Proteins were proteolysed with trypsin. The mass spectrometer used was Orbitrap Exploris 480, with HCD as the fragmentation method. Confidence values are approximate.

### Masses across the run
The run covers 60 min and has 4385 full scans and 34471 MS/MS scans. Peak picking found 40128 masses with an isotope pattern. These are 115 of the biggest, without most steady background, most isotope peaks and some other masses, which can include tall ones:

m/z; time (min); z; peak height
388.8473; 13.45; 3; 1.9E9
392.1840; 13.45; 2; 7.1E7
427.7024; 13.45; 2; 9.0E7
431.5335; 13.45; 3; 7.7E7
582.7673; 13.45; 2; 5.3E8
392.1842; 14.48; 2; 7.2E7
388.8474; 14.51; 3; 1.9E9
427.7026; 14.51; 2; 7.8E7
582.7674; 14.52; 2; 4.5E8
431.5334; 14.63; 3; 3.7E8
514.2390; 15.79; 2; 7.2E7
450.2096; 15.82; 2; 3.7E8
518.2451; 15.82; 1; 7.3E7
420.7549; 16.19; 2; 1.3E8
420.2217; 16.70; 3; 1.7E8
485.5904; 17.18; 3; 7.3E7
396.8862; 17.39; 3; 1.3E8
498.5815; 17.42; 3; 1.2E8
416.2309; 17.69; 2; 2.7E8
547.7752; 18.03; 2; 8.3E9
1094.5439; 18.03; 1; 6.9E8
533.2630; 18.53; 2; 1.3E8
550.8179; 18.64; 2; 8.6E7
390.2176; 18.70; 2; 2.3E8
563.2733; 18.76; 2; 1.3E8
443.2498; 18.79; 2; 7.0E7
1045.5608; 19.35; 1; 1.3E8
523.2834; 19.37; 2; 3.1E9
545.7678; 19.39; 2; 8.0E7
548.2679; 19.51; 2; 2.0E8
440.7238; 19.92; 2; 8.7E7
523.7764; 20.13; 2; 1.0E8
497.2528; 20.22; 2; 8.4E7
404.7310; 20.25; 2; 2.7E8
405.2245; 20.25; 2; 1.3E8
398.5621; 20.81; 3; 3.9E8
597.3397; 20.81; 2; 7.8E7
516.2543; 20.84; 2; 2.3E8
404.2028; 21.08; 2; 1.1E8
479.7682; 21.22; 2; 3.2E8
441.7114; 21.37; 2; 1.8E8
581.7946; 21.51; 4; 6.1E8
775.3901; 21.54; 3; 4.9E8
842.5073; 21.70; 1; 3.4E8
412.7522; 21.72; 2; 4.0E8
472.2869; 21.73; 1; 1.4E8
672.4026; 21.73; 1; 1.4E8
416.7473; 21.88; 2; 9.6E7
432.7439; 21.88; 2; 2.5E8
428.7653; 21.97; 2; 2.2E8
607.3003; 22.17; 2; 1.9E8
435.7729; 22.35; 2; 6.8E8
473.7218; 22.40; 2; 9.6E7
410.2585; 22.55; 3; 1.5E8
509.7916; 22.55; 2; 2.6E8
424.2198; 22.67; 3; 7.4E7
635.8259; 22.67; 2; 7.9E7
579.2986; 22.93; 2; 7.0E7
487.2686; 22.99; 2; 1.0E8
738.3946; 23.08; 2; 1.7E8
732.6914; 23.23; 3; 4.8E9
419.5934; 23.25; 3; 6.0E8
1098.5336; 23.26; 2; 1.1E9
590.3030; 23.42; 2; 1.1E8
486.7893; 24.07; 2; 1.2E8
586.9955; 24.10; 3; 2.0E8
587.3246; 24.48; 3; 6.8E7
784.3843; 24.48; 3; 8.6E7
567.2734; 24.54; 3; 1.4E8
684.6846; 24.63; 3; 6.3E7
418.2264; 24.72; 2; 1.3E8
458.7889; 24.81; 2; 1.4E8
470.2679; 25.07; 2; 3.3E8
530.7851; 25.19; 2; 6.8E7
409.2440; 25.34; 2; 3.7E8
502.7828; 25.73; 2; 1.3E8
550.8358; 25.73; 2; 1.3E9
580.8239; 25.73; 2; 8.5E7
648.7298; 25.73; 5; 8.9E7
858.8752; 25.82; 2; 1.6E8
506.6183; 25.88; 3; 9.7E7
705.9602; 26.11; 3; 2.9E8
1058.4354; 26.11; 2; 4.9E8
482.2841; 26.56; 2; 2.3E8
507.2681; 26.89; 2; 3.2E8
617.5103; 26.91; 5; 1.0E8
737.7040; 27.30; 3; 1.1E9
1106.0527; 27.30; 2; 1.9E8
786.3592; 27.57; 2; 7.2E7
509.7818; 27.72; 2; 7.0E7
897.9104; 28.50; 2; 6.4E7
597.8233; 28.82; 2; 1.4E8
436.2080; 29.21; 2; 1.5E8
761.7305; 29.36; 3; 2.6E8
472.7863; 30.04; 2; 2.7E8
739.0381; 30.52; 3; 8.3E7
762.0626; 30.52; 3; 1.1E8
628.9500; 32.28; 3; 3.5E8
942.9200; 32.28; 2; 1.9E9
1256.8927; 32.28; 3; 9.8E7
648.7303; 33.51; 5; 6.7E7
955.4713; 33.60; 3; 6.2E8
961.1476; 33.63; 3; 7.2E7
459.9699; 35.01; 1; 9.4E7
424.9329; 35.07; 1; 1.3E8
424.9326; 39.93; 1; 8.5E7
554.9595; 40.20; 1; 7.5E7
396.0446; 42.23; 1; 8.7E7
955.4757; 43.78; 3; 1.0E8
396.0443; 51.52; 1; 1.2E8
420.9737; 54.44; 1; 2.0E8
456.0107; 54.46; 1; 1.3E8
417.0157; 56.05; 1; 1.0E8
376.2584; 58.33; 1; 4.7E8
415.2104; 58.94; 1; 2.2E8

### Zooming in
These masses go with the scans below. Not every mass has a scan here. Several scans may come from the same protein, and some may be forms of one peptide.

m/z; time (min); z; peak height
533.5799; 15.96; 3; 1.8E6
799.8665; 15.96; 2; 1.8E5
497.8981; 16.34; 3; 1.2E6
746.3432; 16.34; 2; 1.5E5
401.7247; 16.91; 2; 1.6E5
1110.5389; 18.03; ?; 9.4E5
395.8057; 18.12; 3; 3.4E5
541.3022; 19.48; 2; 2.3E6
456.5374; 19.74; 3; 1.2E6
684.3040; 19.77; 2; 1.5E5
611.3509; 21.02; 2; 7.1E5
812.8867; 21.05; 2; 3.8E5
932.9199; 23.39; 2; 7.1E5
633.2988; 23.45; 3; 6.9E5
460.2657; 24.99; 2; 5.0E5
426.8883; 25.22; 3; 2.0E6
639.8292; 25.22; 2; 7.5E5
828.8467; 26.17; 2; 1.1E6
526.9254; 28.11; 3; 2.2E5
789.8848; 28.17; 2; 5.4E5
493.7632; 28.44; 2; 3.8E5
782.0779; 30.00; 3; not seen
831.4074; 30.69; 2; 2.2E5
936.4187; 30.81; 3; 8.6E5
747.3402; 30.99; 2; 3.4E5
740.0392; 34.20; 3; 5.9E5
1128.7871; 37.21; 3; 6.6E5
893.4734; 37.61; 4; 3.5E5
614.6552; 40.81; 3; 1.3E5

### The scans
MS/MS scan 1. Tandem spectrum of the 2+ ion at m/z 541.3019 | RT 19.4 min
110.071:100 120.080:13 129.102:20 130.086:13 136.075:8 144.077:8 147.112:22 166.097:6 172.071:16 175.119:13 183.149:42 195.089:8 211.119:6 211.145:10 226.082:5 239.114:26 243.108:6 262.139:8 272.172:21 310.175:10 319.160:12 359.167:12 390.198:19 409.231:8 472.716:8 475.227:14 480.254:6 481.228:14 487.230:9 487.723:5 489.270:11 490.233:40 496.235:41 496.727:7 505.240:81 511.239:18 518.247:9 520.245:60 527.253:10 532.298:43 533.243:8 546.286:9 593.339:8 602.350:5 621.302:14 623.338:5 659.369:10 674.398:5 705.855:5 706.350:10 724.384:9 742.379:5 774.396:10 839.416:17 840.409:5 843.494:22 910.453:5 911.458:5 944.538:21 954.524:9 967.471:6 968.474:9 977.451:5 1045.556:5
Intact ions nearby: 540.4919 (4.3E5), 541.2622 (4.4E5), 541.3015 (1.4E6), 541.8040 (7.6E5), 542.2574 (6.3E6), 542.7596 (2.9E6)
Proposed sequence: HTLQLVAGDK
Certainty: 0.99
Peak identities: 110.071 -> immonium H, 129.102 -> y1-H2O, 130.086 -> y1-NH3, 147.112 -> y1, 211.119 -> a2, 239.114 -> b2, 262.139 -> y2, 319.160 -> y3, 390.198 -> y4, 480.254 -> b4, 489.270 -> y5, 532.298 -> parent-H2O²⁺, 593.339 -> b5, 602.350 -> y6, 674.398 -> b6-H2O, 843.494 -> y8, 944.538 -> y9

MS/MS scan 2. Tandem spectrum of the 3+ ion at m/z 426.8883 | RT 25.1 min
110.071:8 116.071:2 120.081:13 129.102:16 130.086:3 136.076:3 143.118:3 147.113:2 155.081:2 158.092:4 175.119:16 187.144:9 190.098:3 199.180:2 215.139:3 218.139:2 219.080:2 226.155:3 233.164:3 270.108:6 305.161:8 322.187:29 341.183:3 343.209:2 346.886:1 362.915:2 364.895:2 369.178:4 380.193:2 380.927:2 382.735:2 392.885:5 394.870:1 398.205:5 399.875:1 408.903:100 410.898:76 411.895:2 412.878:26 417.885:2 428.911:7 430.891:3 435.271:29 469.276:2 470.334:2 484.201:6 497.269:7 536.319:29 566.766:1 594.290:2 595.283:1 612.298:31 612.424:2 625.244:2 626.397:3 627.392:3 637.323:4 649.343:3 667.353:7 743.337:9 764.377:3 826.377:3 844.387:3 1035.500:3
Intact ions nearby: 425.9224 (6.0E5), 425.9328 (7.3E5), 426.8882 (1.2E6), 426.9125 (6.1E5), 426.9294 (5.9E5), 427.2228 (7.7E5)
Proposed sequence: KPGDVDMTIFR
Certainty: 0.99
Peak identities: 120.081 -> immonium F, 158.092 -> y1-NH3, 175.119 -> y1, 218.139 -> y3²⁺, 226.155 -> b2, 270.108 -> internal PGD, 305.161 -> y2-NH3, 322.187 -> y2, 369.178 -> internal PGDV, 380.193 -> b4-H2O, 398.205 -> b4, 435.271 -> y3, 469.276 -> a5, 484.201 -> internal PGDVD, 497.269 -> b5, 536.319 -> y4, 594.290 -> b6-H2O, 612.298 -> b6, 649.343 -> y5-H2O, 667.353 -> y5, 743.337 -> b7, 764.377 -> y6-H2O, 826.377 -> b8-H2O, 844.387 -> b8, 1035.500 -> y9-H2O

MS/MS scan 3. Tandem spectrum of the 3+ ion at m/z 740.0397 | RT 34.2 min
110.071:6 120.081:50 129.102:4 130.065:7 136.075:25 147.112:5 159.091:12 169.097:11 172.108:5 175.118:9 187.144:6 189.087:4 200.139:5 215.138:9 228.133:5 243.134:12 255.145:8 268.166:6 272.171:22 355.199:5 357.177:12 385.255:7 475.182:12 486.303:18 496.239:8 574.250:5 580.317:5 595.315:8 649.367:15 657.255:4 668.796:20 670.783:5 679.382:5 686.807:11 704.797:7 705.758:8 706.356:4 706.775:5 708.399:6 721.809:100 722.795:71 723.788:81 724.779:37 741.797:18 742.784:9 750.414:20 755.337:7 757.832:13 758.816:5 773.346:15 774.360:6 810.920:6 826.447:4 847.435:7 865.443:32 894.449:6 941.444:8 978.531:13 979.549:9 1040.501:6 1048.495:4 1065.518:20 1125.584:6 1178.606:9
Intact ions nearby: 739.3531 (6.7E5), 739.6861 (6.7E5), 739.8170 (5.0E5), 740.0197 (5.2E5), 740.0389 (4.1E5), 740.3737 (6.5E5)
Proposed sequence: QAPDFDVPAVLGNGEIVDSFK
Certainty: 0.90
Peak identities: 120.081 -> immonium F, 129.102 -> y1-H2O, 147.112 -> y1, 172.108 -> a2, 496.239 -> y4, 595.315 -> y5, 657.255 -> b6-NH3, 708.399 -> y6, 755.337 -> b7-H2O, 773.346 -> b7, 894.449 -> y8, 941.444 -> b9, 1040.501 -> b10, 1048.495 -> y10-NH3, 1065.518 -> y10, 1178.606 -> y11
Apparently also in the isolation window: LENLEEM[+15.9949]DTFLDTYTLPR, charge 3, m/z 739.35; its peaks: 175.118 -> y1, 243.134 -> b2, 272.171 -> y2, 357.177 -> b3, 385.255 -> y3, 486.303 -> y4, 649.367 -> y5, 750.414 -> y6, 865.443 -> y7, 978.531 -> y8

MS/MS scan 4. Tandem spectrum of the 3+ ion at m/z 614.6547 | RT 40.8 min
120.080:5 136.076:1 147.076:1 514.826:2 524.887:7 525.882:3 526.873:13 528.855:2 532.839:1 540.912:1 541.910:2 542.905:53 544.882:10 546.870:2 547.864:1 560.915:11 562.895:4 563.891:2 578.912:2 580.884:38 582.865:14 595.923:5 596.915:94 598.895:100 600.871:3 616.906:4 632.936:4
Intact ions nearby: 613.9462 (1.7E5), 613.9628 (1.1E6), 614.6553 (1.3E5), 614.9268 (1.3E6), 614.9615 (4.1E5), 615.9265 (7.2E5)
Proposed sequence: SSFFELLDYLVLMHK
Certainty: 0.60
Peak identities: 120.080 -> immonium F, 136.076 -> immonium Y, 147.076 -> a2

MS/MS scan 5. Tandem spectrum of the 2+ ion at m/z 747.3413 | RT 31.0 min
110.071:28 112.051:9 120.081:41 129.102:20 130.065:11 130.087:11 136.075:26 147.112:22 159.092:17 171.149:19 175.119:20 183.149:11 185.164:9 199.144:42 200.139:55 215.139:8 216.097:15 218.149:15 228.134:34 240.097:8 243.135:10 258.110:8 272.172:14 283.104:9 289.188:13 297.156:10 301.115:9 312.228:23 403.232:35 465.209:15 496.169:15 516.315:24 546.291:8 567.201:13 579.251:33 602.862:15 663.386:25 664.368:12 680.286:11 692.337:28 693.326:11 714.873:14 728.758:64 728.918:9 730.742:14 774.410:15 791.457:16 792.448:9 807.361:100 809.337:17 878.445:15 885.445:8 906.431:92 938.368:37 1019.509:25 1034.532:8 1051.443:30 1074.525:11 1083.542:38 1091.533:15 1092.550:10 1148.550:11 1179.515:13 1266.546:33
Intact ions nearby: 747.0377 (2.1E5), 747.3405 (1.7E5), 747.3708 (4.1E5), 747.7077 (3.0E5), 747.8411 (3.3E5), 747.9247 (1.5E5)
Proposed sequence: NLSQIEELAGC[+45.9877]DR
Certainty: 0.99
Peak identities: 175.119 -> y1, 200.139 -> a2, 228.134 -> b2, 297.156 -> b3-H2O, 496.169 -> y4, 567.201 -> y5, 680.286 -> y6, 809.337 -> y7, 938.368 -> y8, 1051.443 -> y9, 1179.515 -> y10, 1266.546 -> y11

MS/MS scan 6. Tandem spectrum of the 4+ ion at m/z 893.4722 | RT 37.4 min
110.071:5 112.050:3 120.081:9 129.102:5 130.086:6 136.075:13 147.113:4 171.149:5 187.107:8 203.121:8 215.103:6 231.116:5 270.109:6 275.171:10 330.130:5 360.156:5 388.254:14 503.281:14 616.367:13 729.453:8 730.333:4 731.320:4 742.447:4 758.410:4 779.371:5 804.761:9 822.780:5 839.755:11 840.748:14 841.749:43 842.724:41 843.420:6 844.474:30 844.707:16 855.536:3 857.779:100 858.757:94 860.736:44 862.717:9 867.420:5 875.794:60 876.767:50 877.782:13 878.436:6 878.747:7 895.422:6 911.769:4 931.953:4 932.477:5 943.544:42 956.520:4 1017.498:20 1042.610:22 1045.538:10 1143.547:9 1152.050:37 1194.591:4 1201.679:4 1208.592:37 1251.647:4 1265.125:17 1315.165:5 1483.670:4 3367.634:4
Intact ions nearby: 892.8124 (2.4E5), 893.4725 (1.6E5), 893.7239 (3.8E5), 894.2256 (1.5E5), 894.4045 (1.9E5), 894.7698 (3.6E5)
Proposed sequence: DVDLSTVHYLSGPVGVHGAEPGDLLVVDLLDIGAK
Certainty: 0.90
Peak identities: 110.071 -> immonium H, 129.102 -> y1-H2O, 130.086 -> y1-NH3, 136.075 -> immonium Y, 147.113 -> y1, 187.107 -> a2, 215.103 -> b2, 270.109 -> internal PGD, 275.171 -> y3, 330.130 -> b3, 388.254 -> y4, 503.281 -> y5, 616.367 -> y6, 729.453 -> y7, 844.474 -> y8, 867.420 -> b8, 943.544 -> y9, 1017.498 -> b20²⁺, 1042.610 -> y10, 1152.050 -> b23²⁺, 1208.592 -> b24²⁺, 1265.125 -> b25²⁺

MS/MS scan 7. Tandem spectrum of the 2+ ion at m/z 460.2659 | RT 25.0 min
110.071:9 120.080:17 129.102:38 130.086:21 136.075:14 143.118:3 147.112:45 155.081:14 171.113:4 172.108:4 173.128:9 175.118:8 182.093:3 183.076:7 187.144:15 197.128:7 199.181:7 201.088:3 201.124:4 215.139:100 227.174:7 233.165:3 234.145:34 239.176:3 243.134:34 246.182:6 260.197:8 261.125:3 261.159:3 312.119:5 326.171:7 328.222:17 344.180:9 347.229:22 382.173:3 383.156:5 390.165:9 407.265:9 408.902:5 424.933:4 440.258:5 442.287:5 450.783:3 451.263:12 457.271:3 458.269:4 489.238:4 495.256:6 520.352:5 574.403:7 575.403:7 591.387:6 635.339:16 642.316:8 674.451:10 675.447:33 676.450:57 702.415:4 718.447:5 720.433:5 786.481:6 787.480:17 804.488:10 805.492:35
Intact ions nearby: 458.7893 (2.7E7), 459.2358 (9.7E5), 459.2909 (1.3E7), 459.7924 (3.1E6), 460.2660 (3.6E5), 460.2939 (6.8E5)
Proposed sequence: QAEALFLK
Certainty: 0.98
Peak identities: 120.080 -> immonium F, 129.102 -> y1-H2O, 130.086 -> y1-NH3, 147.112 -> y1, 172.108 -> a2, 182.093 -> b2-H2O, 183.076 -> b2-NH3, 260.197 -> y2, 312.119 -> b3-NH3, 382.173 -> b4-H2O, 383.156 -> b4-NH3, 407.265 -> y3, 451.263 -> parent-H2O²⁺, 495.256 -> b5-H2O, 520.352 -> y4, 591.387 -> y5, 642.316 -> b6-H2O, 702.415 -> y6-H2O, 720.433 -> y6

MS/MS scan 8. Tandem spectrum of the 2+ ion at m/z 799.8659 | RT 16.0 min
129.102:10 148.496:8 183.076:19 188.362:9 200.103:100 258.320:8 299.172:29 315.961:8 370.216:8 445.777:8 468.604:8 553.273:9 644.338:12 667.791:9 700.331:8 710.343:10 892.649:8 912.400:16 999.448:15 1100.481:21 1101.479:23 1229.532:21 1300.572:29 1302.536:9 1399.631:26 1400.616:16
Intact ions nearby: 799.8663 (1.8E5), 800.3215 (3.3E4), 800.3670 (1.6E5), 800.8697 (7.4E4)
Proposed sequence: AQVAETSSDYDREK
Certainty: 0.99
Peak identities: 129.102 -> y1-H2O, 183.076 -> b2-NH3, 200.103 -> b2, 299.172 -> b3, 370.216 -> b4, 700.331 -> y12²⁺, 710.343 -> y5, 912.400 -> y7, 999.448 -> y8, 1100.481 -> y9, 1101.479 -> y9 13C, 1229.532 -> y10, 1300.572 -> y11, 1399.631 -> y12

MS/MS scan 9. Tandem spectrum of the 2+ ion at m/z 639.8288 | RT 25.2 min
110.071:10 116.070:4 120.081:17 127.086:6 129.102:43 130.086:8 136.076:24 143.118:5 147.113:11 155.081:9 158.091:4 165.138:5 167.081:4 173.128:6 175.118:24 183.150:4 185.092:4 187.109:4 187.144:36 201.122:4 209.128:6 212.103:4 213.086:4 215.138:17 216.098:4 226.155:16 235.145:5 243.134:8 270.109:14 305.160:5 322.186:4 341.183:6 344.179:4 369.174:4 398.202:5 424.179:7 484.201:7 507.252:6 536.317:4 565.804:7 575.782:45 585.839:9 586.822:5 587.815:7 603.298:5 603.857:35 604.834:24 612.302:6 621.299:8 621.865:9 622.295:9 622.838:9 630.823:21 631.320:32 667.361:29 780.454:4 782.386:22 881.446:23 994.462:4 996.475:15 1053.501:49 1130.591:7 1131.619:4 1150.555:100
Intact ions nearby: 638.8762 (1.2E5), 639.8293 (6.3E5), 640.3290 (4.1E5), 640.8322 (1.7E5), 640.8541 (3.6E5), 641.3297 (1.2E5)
Same neutral mass as scan 2, in a different charge state and at about the same time. The peaks in common include scan 2's b2, b4, b6, y1, y2, y4 and y5.
Proposed sequence: KPGDVDMTIFR
Certainty: 0.99
Peak identities: 120.081 -> immonium F, 127.086 -> internal PG-CO, 155.081 -> internal PG, 158.091 -> y1-NH3, 175.118 -> y1, 187.144 -> internal TI-CO, 209.128 -> b2-NH3, 215.138 -> internal TI, 226.155 -> b2, 270.109 -> internal PGD, 305.160 -> y2-NH3, 322.186 -> y2, 369.174 -> internal PGDV, 398.202 -> b4, 484.201 -> internal PGDVD, 536.317 -> y4, 575.782 -> y10²⁺, 612.302 -> b6, 630.823 -> parent-H2O²⁺, 631.320 -> parent-NH3²⁺, 667.361 -> y5, 782.386 -> y6, 881.446 -> y7, 996.475 -> y8, 1053.501 -> y9, 1150.555 -> y10

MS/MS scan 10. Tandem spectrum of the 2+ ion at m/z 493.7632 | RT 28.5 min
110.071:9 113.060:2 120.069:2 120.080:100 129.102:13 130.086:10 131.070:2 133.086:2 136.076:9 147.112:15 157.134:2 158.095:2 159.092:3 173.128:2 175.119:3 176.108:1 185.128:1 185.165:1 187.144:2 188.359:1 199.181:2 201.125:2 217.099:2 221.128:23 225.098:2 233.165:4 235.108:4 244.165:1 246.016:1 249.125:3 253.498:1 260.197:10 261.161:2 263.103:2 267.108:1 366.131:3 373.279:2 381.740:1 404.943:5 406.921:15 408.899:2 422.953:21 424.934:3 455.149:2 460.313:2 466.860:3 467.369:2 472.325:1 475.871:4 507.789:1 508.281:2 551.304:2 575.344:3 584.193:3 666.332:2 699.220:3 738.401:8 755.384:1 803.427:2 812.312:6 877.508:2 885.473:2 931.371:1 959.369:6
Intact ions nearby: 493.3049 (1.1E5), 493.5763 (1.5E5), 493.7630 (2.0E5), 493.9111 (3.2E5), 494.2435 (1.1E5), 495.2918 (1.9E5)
Proposed sequence: TFYDSLLK
Certainty: 0.99
Peak identities: 120.080 -> immonium F, 129.102 -> y1-H2O, 130.086 -> y1-NH3, 136.076 -> immonium Y, 147.112 -> y1, 173.128 -> internal SL-CO, 201.125 -> internal SL, 221.128 -> a2, 249.125 -> b2, 260.197 -> y2, 366.131 -> internal YDS, 373.279 -> y3, 460.313 -> y4, 575.344 -> y5, 738.401 -> y6, 885.473 -> y7

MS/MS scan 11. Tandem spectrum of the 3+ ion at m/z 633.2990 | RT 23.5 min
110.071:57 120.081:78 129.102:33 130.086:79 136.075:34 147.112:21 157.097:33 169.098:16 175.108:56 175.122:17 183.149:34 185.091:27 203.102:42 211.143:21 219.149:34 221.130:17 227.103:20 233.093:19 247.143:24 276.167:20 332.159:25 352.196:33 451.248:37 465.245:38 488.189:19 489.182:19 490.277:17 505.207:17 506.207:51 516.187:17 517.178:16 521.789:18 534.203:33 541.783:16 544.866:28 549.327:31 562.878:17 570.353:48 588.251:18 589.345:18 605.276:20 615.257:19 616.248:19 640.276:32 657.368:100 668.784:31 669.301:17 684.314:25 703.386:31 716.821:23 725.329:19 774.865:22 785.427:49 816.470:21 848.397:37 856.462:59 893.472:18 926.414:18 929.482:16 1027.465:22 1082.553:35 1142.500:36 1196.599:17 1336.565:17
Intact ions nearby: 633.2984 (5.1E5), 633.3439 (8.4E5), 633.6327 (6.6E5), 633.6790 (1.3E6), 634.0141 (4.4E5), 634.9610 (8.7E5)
Proposed sequence: TTFVLGHDTNQNYMTR
Certainty: 0.99
Peak identities: 110.071 -> immonium H, 120.081 -> immonium F, 136.075 -> immonium Y, 175.108 -> a2, 185.091 -> b2-H2O, 203.102 -> b2, 276.167 -> y2, 332.159 -> b3-H2O, 640.276 -> y10²⁺, 668.784 -> y11²⁺, 684.314 -> y5, 716.821 -> y12-NH3²⁺, 725.329 -> y12²⁺, 774.865 -> y13²⁺, 848.397 -> y14²⁺, 926.414 -> y7, 1027.465 -> y8, 1336.565 -> y11
Apparently also in the isolation window: IPAAIHVNPEAQSGGPLAR, charge 3, m/z 633.34; its peaks: 211.143 -> b2, 657.368 -> y7, 785.427 -> y8, 816.470 -> b8, 856.462 -> y9, 1082.553 -> y11, 1196.599 -> y12

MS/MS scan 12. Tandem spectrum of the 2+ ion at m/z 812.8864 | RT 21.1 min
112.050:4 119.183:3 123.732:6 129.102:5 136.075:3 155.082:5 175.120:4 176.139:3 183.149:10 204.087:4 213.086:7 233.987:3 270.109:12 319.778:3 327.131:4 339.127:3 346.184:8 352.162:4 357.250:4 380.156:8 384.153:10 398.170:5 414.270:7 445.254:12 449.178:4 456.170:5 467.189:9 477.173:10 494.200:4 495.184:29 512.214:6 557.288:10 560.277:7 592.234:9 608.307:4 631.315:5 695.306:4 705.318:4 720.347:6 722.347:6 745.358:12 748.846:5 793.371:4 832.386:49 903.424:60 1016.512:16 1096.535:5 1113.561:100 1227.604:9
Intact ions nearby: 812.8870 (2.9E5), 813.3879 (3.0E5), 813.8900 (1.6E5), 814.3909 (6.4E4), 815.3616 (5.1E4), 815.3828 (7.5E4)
Proposed sequence: GAGPDNPIASNADVNGR
Certainty: 0.99
Peak identities: 155.082 -> internal GP, 175.120 -> y1, 213.086 -> internal PD, 270.109 -> internal GPD, 327.131 -> internal PDN, 346.184 -> y3, 380.156 -> b5-H2O, 384.153 -> internal GPDN, 398.170 -> b5, 445.254 -> y4, 494.200 -> b6-H2O, 495.184 -> b6-NH3, 512.214 -> b6, 557.288 -> y11²⁺, 560.277 -> y5, 592.234 -> b7-NH3, 608.307 -> internal PDNPIA, 631.315 -> y6, 705.318 -> b8-NH3, 720.347 -> y14²⁺, 722.347 -> b8, 745.358 -> y7, 748.846 -> y15²⁺, 793.371 -> b9, 832.386 -> y8, 903.424 -> y9, 1016.512 -> y10, 1096.535 -> y11-NH3, 1113.561 -> y11, 1227.604 -> y12

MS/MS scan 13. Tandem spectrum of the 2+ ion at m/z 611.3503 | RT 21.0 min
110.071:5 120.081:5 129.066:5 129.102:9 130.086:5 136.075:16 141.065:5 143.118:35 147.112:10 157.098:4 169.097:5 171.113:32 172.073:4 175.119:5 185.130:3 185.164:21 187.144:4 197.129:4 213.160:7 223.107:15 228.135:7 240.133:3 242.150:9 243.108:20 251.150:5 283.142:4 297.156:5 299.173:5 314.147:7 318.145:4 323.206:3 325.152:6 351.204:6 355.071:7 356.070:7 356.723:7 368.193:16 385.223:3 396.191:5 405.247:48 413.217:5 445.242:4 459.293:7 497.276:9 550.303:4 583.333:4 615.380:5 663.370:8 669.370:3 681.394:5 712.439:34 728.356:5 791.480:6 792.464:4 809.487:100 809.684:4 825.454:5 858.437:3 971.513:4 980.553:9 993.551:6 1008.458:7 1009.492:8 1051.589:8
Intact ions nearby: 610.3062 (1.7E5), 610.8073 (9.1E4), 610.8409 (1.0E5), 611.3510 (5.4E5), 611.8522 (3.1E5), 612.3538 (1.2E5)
Proposed sequence: AVAGNPPGVAQIK
Certainty: 0.99
Peak identities: 129.066 -> internal AG, 129.102 -> y1-H2O, 130.086 -> y1-NH3, 143.118 -> a2, 147.112 -> y1, 157.098 -> internal GV, 171.113 -> b2, 172.073 -> internal GN, 228.135 -> internal VAG, 242.150 -> b3, 243.108 -> internal AGN, 299.173 -> b4, 351.204 -> internal PPGV, 356.723 -> y7²⁺, 396.191 -> b5-NH3, 405.247 -> y8²⁺, 413.217 -> b5, 459.293 -> y4, 615.380 -> y6, 712.439 -> y7, 792.464 -> y8-NH3, 809.487 -> y8, 980.553 -> y10, 1051.589 -> y11

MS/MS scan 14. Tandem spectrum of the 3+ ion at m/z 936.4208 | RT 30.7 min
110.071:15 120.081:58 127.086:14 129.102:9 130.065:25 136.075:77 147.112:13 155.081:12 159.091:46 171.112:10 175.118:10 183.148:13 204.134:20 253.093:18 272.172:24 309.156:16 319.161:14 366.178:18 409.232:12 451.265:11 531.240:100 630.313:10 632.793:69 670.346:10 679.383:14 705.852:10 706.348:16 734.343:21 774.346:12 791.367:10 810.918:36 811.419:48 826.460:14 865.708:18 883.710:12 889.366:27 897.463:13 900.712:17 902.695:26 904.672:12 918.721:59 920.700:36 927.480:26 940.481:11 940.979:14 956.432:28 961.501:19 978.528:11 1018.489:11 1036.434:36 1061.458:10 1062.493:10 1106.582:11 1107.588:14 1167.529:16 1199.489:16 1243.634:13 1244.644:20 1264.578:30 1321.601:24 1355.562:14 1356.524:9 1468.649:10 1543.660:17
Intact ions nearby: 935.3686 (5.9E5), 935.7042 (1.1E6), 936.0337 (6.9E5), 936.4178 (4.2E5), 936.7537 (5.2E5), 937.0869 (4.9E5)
Proposed sequence: DHLSSFSDFYSSLGPPNPDNVPDDGK
Certainty: 0.99
Peak identities: 110.071 -> immonium H, 120.081 -> immonium F, 127.086 -> internal GP-CO, 129.102 -> y1-H2O, 136.075 -> immonium Y, 147.112 -> y1, 155.081 -> internal GP, 171.112 -> internal LG, 204.134 -> y2, 253.093 -> b2, 309.156 -> internal PPN, 319.161 -> y3, 366.178 -> b3, 531.240 -> y5, 630.313 -> y6, 632.793 -> y12²⁺, 774.346 -> b7, 889.366 -> b8, 956.432 -> y9, 1036.434 -> b9, 1167.529 -> y11, 1199.489 -> b10, 1264.578 -> y12, 1321.601 -> y13, 1355.562 -> b12-H2O, 1543.660 -> b14

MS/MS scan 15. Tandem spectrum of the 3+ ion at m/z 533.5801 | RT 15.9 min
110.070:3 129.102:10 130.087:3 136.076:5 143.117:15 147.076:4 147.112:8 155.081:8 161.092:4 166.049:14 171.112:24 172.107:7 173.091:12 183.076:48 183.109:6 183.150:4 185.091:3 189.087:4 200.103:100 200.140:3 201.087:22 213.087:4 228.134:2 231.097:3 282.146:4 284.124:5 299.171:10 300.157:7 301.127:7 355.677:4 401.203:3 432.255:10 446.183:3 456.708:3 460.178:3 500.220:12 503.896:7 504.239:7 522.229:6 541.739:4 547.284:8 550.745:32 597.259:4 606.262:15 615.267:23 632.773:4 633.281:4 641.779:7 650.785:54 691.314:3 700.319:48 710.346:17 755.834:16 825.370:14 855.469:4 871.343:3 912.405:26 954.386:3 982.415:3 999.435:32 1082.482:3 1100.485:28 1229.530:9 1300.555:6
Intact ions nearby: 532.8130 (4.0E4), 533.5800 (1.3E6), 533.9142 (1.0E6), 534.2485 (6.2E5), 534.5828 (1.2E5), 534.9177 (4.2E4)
The same neutral mass as scan 8, at another charge and at about the same time. Recurring here: scan 8's b3, y5, y7, y8, y9, y10, y11 and y12²⁺.
Proposed sequence: AQVAETSSDYDREK
Certainty: 0.99
Peak identities: 129.102 -> y1-H2O, 130.087 -> y1-NH3, 136.076 -> immonium Y, 143.117 -> internal VA-CO, 147.112 -> y1, 161.092 -> internal TS-CO, 171.112 -> internal VA, 172.107 -> a2, 173.091 -> internal AE-CO, 183.076 -> b2-NH3, 189.087 -> internal TS, 200.103 -> b2, 200.140 -> internal QV-CO, 201.087 -> internal AE, 213.087 -> internal ET-H2O, 228.134 -> internal QV, 231.097 -> internal ET, 282.146 -> b3-NH3, 299.171 -> b3, 300.157 -> internal VAE, 355.677 -> y5²⁺, 401.203 -> internal VAET, 432.255 -> y3, 456.708 -> y7²⁺, 500.220 -> y8²⁺, 541.739 -> y9-H2O²⁺, 547.284 -> y4, 550.745 -> y9²⁺, 606.262 -> y10-H2O²⁺, 615.267 -> y10²⁺, 641.779 -> y11-H2O²⁺, 650.785 -> y11²⁺, 691.314 -> y12-H2O²⁺, 700.319 -> y12²⁺, 710.346 -> y5, 755.834 -> y13-NH3²⁺, 825.370 -> y6, 912.405 -> y7, 982.415 -> y8-NH3, 999.435 -> y8, 1082.482 -> y9-H2O, 1100.485 -> y9, 1229.530 -> y10, 1300.555 -> y11

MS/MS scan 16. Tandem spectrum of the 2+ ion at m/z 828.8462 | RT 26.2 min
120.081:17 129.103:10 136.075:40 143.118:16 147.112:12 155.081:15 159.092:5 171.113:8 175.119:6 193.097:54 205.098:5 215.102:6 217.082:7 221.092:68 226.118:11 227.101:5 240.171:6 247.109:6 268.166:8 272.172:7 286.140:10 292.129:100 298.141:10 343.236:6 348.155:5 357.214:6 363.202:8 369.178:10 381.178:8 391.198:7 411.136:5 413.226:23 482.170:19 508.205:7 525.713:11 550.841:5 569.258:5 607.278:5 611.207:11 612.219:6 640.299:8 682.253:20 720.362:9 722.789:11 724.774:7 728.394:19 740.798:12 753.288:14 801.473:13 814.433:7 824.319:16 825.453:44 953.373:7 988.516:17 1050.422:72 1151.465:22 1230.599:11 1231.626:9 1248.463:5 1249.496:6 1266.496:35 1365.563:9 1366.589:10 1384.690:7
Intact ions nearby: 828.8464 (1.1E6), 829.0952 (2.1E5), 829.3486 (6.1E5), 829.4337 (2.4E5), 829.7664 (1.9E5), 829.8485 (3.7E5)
Proposed sequence: GYAVDTPEAAAEAC[+45.9877]DK
Certainty: 0.99
Peak identities: 129.103 -> y1-H2O, 136.075 -> immonium Y, 143.118 -> internal AV-CO, 147.112 -> y1, 171.113 -> internal AV, 193.097 -> a2, 215.102 -> internal VD, 217.082 -> internal DT, 221.092 -> b2, 227.101 -> internal PE, 286.140 -> internal AVD, 292.129 -> b3, 298.141 -> internal PEA, 363.202 -> a4, 369.178 -> internal PEAA, 391.198 -> b4, 411.136 -> y3, 482.170 -> y4, 525.713 -> y10²⁺, 569.258 -> internal PEAAAE, 607.278 -> b6, 611.207 -> y5, 682.253 -> y6, 753.288 -> y7, 824.319 -> y8, 953.373 -> y9, 1050.422 -> y10, 1151.465 -> y11, 1266.496 -> y12, 1365.563 -> y13
Apparently also in the isolation window: ATALVDKDITSDPGIYPPADVQAK, charge 3, m/z 829.10; its peaks: 357.214 -> b4, 728.394 -> y7, 814.433 -> b8, 1384.690 -> b14

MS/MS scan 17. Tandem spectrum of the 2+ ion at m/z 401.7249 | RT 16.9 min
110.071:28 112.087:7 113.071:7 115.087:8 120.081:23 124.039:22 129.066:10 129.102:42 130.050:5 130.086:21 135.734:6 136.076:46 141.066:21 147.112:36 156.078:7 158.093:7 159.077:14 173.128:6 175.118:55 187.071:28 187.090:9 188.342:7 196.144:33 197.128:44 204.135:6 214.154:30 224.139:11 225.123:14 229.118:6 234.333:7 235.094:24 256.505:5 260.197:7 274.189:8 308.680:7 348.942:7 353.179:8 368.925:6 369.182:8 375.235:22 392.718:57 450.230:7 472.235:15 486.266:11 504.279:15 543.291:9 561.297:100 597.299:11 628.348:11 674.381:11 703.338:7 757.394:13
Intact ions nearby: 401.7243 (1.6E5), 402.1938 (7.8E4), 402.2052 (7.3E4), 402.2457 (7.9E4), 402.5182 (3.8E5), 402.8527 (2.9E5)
Proposed sequence: QLGETVR
Certainty: 0.98
Peak identities: 112.087 -> immonium R-NH3, 158.093 -> y1-NH3, 175.118 -> y1, 214.154 -> a2, 224.139 -> b2-H2O, 225.123 -> b2-NH3, 274.189 -> y2, 375.235 -> y3, 392.718 -> parent-H2O²⁺, 486.266 -> y4-H2O, 504.279 -> y4, 543.291 -> y5-H2O, 561.297 -> y5, 674.381 -> y6

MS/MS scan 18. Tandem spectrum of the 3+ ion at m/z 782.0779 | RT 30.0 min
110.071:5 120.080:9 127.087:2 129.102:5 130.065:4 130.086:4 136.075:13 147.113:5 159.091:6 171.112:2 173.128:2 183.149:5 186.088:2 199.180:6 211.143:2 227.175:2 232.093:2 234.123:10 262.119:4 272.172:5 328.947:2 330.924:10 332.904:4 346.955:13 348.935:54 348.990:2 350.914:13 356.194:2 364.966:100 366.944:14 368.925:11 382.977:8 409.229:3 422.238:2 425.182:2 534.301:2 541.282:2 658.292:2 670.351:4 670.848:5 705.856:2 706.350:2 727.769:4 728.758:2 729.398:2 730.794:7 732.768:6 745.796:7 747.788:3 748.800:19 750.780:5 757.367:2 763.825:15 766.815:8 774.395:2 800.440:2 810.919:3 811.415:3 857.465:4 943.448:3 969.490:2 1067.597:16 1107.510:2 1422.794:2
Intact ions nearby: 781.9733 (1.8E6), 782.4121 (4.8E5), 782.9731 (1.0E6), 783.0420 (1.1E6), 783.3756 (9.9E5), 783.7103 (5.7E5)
Proposed sequence: NFYGGNGIVGAQVPLGAGVAFAHK
Certainty: 0.90
Peak identities: 110.071 -> immonium H, 120.080 -> immonium F, 129.102 -> y1-H2O, 130.086 -> y1-NH3, 136.075 -> immonium Y, 147.113 -> y1, 234.123 -> a2, 262.119 -> b2, 425.182 -> b3, 534.301 -> y11²⁺, 729.398 -> y7, 800.440 -> y8, 857.465 -> y9, 1067.597 -> y11, 1422.794 -> y15

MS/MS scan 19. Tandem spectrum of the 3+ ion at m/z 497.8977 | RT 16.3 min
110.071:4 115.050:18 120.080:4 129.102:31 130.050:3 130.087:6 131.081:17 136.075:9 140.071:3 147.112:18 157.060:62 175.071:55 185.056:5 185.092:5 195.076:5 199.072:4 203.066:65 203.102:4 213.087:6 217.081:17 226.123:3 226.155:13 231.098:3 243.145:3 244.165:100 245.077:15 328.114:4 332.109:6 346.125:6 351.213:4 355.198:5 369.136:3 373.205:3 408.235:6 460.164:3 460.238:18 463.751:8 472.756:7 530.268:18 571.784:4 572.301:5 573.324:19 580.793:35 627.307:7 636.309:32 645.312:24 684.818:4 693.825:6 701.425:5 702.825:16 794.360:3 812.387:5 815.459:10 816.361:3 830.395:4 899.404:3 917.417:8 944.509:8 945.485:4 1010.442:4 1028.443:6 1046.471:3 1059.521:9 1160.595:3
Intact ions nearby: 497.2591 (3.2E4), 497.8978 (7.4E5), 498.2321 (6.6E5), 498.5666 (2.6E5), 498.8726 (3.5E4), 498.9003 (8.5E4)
Proposed sequence: ESDTDDKQPTDLK
Certainty: 0.99
Peak identities: 129.102 -> y1-H2O, 130.087 -> y1-NH3, 147.112 -> y1, 199.072 -> b2-H2O, 217.081 -> b2, 332.109 -> b3, 463.751 -> y8-H2O²⁺, 472.756 -> y8²⁺, 530.268 -> y9²⁺, 571.784 -> y10-H2O²⁺, 573.324 -> y5, 580.793 -> y10²⁺, 944.509 -> y8, 1059.521 -> y9, 1160.595 -> y10

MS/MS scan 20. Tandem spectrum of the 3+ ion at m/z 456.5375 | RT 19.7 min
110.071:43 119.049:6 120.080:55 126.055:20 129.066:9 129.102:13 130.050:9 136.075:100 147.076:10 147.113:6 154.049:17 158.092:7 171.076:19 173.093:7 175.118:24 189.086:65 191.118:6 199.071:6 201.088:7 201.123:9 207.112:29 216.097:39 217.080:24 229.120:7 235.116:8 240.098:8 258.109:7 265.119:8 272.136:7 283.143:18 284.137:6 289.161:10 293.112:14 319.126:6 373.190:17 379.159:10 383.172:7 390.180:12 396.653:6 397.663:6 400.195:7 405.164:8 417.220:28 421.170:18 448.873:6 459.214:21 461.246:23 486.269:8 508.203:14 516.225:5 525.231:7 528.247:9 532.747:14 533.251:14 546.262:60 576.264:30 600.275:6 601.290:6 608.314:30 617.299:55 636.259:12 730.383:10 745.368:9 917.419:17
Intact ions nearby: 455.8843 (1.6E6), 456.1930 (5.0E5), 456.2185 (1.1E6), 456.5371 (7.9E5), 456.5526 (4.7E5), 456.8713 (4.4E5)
Proposed sequence: SESFGDHFSQAR
Certainty: 0.99
Peak identities: 110.071 -> immonium H, 120.080 -> immonium F, 158.092 -> y1-NH3, 175.118 -> y1, 189.086 -> a2, 199.071 -> b2-H2O, 217.080 -> b2, 373.190 -> y6²⁺, 421.170 -> internal ESFG, 459.214 -> y8²⁺, 461.246 -> y4, 508.203 -> b5, 532.747 -> y9²⁺, 533.251 -> y9²⁺ 13C, 576.264 -> y10²⁺, 608.314 -> y5, 745.368 -> y6, 917.419 -> y8

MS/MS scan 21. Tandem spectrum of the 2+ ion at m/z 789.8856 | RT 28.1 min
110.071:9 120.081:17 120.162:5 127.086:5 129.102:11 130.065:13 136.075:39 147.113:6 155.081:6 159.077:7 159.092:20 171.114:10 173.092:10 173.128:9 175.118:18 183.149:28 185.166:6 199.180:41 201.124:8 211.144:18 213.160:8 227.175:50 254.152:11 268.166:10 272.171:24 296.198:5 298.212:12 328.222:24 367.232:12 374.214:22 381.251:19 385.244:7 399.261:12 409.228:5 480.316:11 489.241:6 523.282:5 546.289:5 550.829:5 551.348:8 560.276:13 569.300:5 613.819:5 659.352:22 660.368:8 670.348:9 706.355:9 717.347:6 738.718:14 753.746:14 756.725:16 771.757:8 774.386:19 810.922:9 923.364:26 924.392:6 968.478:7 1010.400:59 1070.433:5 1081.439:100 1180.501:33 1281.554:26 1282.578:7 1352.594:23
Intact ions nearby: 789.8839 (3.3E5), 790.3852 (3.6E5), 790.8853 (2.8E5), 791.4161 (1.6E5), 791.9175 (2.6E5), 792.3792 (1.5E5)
Proposed sequence: LLATVASC[+45.9877]DAVDAQR
Certainty: 0.99
Peak identities: 155.081 -> internal AT-H2O, 159.077 -> internal AS, 171.114 -> internal VA, 173.092 -> internal AT, 173.128 -> internal TV-CO, 175.118 -> y1, 199.180 -> a2, 201.124 -> internal TV, 227.175 -> b2, 298.212 -> b3, 374.214 -> y3, 381.251 -> b4-H2O, 385.244 -> internal LATV, 399.261 -> b4, 480.316 -> b5-H2O, 489.241 -> y4, 659.352 -> y6, 923.364 -> y8, 1010.400 -> y9, 1081.439 -> y10, 1180.501 -> y11, 1281.554 -> y12, 1352.594 -> y13

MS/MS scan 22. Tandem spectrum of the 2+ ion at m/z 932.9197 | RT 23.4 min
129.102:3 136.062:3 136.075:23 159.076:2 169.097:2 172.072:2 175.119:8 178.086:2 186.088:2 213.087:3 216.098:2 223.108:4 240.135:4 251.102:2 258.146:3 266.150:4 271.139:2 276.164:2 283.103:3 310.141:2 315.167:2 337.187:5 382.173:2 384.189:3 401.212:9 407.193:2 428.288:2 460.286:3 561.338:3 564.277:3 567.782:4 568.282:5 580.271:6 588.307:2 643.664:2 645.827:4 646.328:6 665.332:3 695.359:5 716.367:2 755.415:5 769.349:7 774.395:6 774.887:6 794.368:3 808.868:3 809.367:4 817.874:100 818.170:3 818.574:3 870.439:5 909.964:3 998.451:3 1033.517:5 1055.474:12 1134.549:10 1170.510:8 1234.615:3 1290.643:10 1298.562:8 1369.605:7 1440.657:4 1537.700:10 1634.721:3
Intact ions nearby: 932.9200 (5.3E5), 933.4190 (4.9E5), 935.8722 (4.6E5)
Proposed sequence: ETPPAAQDGGFE[+14.0157]SYPER
Certainty: 0.75
Peak identities: 136.075 -> immonium Y, 169.097 -> internal PA, 175.119 -> y1, 213.087 -> b2-H2O, 223.108 -> internal SY-CO, 240.135 -> internal PAA, 251.102 -> internal SY, 266.150 -> internal PPA, 271.139 -> internal AAQ, 310.141 -> b3-H2O, 337.187 -> internal PPAA, 384.189 -> y3-NH3, 401.212 -> y3, 407.193 -> b4-H2O, 564.277 -> y4, 580.271 -> internal PPAAQD, 769.349 -> y14²⁺, 794.368 -> y6, 808.868 -> y15-H2O²⁺, 809.367 -> y15-NH3²⁺, 817.874 -> y15²⁺, 998.451 -> y8, 1055.474 -> y9, 1170.510 -> y10, 1298.562 -> y11, 1369.605 -> y12, 1440.657 -> y13, 1537.700 -> y14, 1634.721 -> y15

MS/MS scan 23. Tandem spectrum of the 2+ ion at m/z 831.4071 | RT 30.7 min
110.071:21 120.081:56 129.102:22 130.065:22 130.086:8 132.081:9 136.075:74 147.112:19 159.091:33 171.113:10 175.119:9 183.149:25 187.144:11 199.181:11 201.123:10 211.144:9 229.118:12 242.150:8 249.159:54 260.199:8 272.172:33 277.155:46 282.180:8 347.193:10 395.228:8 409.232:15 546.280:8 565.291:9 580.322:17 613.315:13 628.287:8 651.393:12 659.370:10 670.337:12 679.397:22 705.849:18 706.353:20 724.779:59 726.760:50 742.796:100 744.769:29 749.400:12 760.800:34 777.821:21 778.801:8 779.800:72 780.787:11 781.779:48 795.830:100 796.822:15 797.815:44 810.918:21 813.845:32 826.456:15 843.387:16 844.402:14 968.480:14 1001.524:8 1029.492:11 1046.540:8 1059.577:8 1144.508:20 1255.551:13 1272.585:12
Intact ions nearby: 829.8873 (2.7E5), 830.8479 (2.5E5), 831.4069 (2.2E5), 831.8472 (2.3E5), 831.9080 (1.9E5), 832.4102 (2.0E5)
Proposed sequence: LYIQDSVYDAFAEK
Certainty: 0.99
Peak identities: 120.081 -> immonium F, 129.102 -> y1-H2O, 130.086 -> y1-NH3, 136.075 -> immonium Y, 147.112 -> y1, 249.159 -> a2, 277.155 -> b2, 347.193 -> y3, 565.291 -> y5, 628.287 -> y11-NH3²⁺, 843.387 -> y7, 1029.492 -> y9, 1144.508 -> y10, 1255.551 -> y11-NH3, 1272.585 -> y11

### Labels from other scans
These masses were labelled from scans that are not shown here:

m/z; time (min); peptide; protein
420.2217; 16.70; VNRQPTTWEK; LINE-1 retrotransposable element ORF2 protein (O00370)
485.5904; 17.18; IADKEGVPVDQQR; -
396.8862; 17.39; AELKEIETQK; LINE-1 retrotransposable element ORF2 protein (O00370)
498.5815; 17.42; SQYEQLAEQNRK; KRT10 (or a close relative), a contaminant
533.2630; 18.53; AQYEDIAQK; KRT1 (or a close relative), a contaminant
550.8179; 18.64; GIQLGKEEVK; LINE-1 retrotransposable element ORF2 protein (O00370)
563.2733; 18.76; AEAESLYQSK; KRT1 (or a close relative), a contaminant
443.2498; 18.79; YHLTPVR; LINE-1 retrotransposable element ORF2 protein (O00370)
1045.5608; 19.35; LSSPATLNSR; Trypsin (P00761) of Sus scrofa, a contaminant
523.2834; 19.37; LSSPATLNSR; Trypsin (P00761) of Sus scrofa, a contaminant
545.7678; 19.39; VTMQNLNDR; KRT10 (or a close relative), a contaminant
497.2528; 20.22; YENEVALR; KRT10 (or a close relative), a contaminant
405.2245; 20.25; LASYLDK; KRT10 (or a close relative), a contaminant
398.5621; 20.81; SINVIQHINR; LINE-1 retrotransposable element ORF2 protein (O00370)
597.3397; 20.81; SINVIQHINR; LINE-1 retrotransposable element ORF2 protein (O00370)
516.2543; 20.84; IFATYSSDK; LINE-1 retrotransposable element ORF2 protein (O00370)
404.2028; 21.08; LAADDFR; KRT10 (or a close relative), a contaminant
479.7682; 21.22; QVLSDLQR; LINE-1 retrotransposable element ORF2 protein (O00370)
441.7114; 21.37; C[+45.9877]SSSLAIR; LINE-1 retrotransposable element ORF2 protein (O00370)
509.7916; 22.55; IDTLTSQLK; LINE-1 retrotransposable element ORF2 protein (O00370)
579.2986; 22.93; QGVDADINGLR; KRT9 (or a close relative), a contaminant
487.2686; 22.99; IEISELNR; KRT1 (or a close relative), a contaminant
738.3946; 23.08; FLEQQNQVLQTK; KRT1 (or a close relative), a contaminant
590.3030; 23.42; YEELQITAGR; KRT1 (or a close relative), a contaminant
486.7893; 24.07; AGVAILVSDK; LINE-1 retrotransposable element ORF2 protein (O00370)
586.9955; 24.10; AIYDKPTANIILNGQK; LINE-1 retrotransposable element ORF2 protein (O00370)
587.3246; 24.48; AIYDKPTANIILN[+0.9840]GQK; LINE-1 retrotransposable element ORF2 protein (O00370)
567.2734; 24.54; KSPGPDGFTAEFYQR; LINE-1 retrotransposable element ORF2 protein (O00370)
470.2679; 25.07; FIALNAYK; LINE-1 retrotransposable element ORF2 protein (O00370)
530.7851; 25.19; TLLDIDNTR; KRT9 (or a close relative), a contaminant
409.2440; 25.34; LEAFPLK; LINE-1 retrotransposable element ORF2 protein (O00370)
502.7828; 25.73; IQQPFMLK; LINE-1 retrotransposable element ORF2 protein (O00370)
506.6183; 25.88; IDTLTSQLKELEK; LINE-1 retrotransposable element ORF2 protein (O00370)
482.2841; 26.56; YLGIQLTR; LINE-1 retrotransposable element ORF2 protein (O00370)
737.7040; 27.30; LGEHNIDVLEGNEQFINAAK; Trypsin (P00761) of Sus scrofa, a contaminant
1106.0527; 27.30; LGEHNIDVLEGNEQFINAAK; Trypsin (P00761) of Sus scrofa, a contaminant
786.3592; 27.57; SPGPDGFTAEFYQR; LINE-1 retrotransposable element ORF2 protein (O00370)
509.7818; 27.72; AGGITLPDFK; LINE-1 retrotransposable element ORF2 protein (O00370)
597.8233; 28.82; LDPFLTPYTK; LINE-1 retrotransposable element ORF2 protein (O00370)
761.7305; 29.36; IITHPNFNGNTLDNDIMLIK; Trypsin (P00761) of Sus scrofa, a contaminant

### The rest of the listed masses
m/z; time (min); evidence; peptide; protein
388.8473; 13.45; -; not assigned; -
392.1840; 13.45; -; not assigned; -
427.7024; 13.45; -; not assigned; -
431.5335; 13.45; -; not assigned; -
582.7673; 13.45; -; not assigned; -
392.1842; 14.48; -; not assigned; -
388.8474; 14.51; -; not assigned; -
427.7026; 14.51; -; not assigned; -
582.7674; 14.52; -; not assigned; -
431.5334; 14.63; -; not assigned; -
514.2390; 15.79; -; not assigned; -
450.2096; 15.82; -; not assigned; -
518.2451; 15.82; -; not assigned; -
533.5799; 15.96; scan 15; AQVAETSSDYDREK; -
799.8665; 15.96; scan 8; AQVAETSSDYDREK; -
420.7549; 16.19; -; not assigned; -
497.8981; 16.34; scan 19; ESDTDDKQPTDLK; -
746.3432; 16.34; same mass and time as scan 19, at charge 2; ESDTDDKQPTDLK; -
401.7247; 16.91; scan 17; QLGETVR; -
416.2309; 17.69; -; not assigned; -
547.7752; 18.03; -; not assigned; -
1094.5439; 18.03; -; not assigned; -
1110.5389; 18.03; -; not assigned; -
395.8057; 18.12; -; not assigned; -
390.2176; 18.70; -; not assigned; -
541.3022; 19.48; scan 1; HTLQLVAGDK; -
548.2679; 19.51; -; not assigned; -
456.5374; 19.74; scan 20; SESFGDHFSQAR; -
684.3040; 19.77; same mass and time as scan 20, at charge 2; SESFGDHFSQAR; -
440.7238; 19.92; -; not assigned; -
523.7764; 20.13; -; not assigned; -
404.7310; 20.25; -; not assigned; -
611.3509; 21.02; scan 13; AVAGNPPGVAQIK; -
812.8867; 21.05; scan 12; GAGPDNPIASNADVNGR; -
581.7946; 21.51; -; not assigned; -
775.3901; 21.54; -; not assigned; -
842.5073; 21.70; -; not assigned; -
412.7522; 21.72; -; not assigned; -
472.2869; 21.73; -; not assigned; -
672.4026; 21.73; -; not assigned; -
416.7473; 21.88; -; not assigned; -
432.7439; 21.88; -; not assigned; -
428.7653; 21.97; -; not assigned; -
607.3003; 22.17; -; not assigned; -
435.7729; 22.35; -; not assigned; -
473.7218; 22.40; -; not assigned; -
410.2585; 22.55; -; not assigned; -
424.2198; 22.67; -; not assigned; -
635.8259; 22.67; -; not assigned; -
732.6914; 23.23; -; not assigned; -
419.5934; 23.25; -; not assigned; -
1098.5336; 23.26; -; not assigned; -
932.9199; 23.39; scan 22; ETPPAAQDGGFE[+14.0157]SYPER (uncertain); -
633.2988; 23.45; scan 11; TTFVLGHDTNQNYMTR; -
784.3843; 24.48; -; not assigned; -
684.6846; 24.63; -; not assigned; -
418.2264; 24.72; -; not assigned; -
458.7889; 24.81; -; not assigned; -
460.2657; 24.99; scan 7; QAEALFLK; -
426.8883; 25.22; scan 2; KPGDVDMTIFR; -
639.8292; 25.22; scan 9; KPGDVDMTIFR; -
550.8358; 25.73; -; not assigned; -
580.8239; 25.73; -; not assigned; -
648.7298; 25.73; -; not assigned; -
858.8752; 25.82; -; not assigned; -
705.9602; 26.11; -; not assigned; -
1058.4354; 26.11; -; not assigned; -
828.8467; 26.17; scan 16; GYAVDTPEAAAEAC[+45.9877]DK; -
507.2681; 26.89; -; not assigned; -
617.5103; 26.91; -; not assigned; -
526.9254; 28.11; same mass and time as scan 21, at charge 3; LLATVASC[+45.9877]DAVDAQR; -
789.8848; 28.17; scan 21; LLATVASC[+45.9877]DAVDAQR; -
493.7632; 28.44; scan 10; TFYDSLLK; -
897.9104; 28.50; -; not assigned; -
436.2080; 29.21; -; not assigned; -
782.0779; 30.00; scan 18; NFYGGNGIVGAQVPLGAGVAFAHK; -
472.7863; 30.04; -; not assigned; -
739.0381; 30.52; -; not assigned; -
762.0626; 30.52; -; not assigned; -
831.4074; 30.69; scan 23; LYIQDSVYDAFAEK; -
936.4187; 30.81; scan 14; DHLSSFSDFYSSLGPPNPDNVPDDGK; -
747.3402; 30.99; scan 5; NLSQIEELAGC[+45.9877]DR; -
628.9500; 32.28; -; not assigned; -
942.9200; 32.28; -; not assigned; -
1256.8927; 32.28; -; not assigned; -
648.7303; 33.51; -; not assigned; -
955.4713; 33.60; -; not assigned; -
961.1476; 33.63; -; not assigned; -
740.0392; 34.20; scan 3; QAPDFDVPAVLGNGEIVDSFK; -
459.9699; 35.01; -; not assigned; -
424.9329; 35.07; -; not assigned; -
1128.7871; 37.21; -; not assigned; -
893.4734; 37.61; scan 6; DVDLSTVHYLSGPVGVHGAEPGDLLVVDLLDIGAK; -
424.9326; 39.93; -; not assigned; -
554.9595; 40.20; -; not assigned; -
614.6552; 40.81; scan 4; SSFFELLDYLVLMHK (uncertain); -
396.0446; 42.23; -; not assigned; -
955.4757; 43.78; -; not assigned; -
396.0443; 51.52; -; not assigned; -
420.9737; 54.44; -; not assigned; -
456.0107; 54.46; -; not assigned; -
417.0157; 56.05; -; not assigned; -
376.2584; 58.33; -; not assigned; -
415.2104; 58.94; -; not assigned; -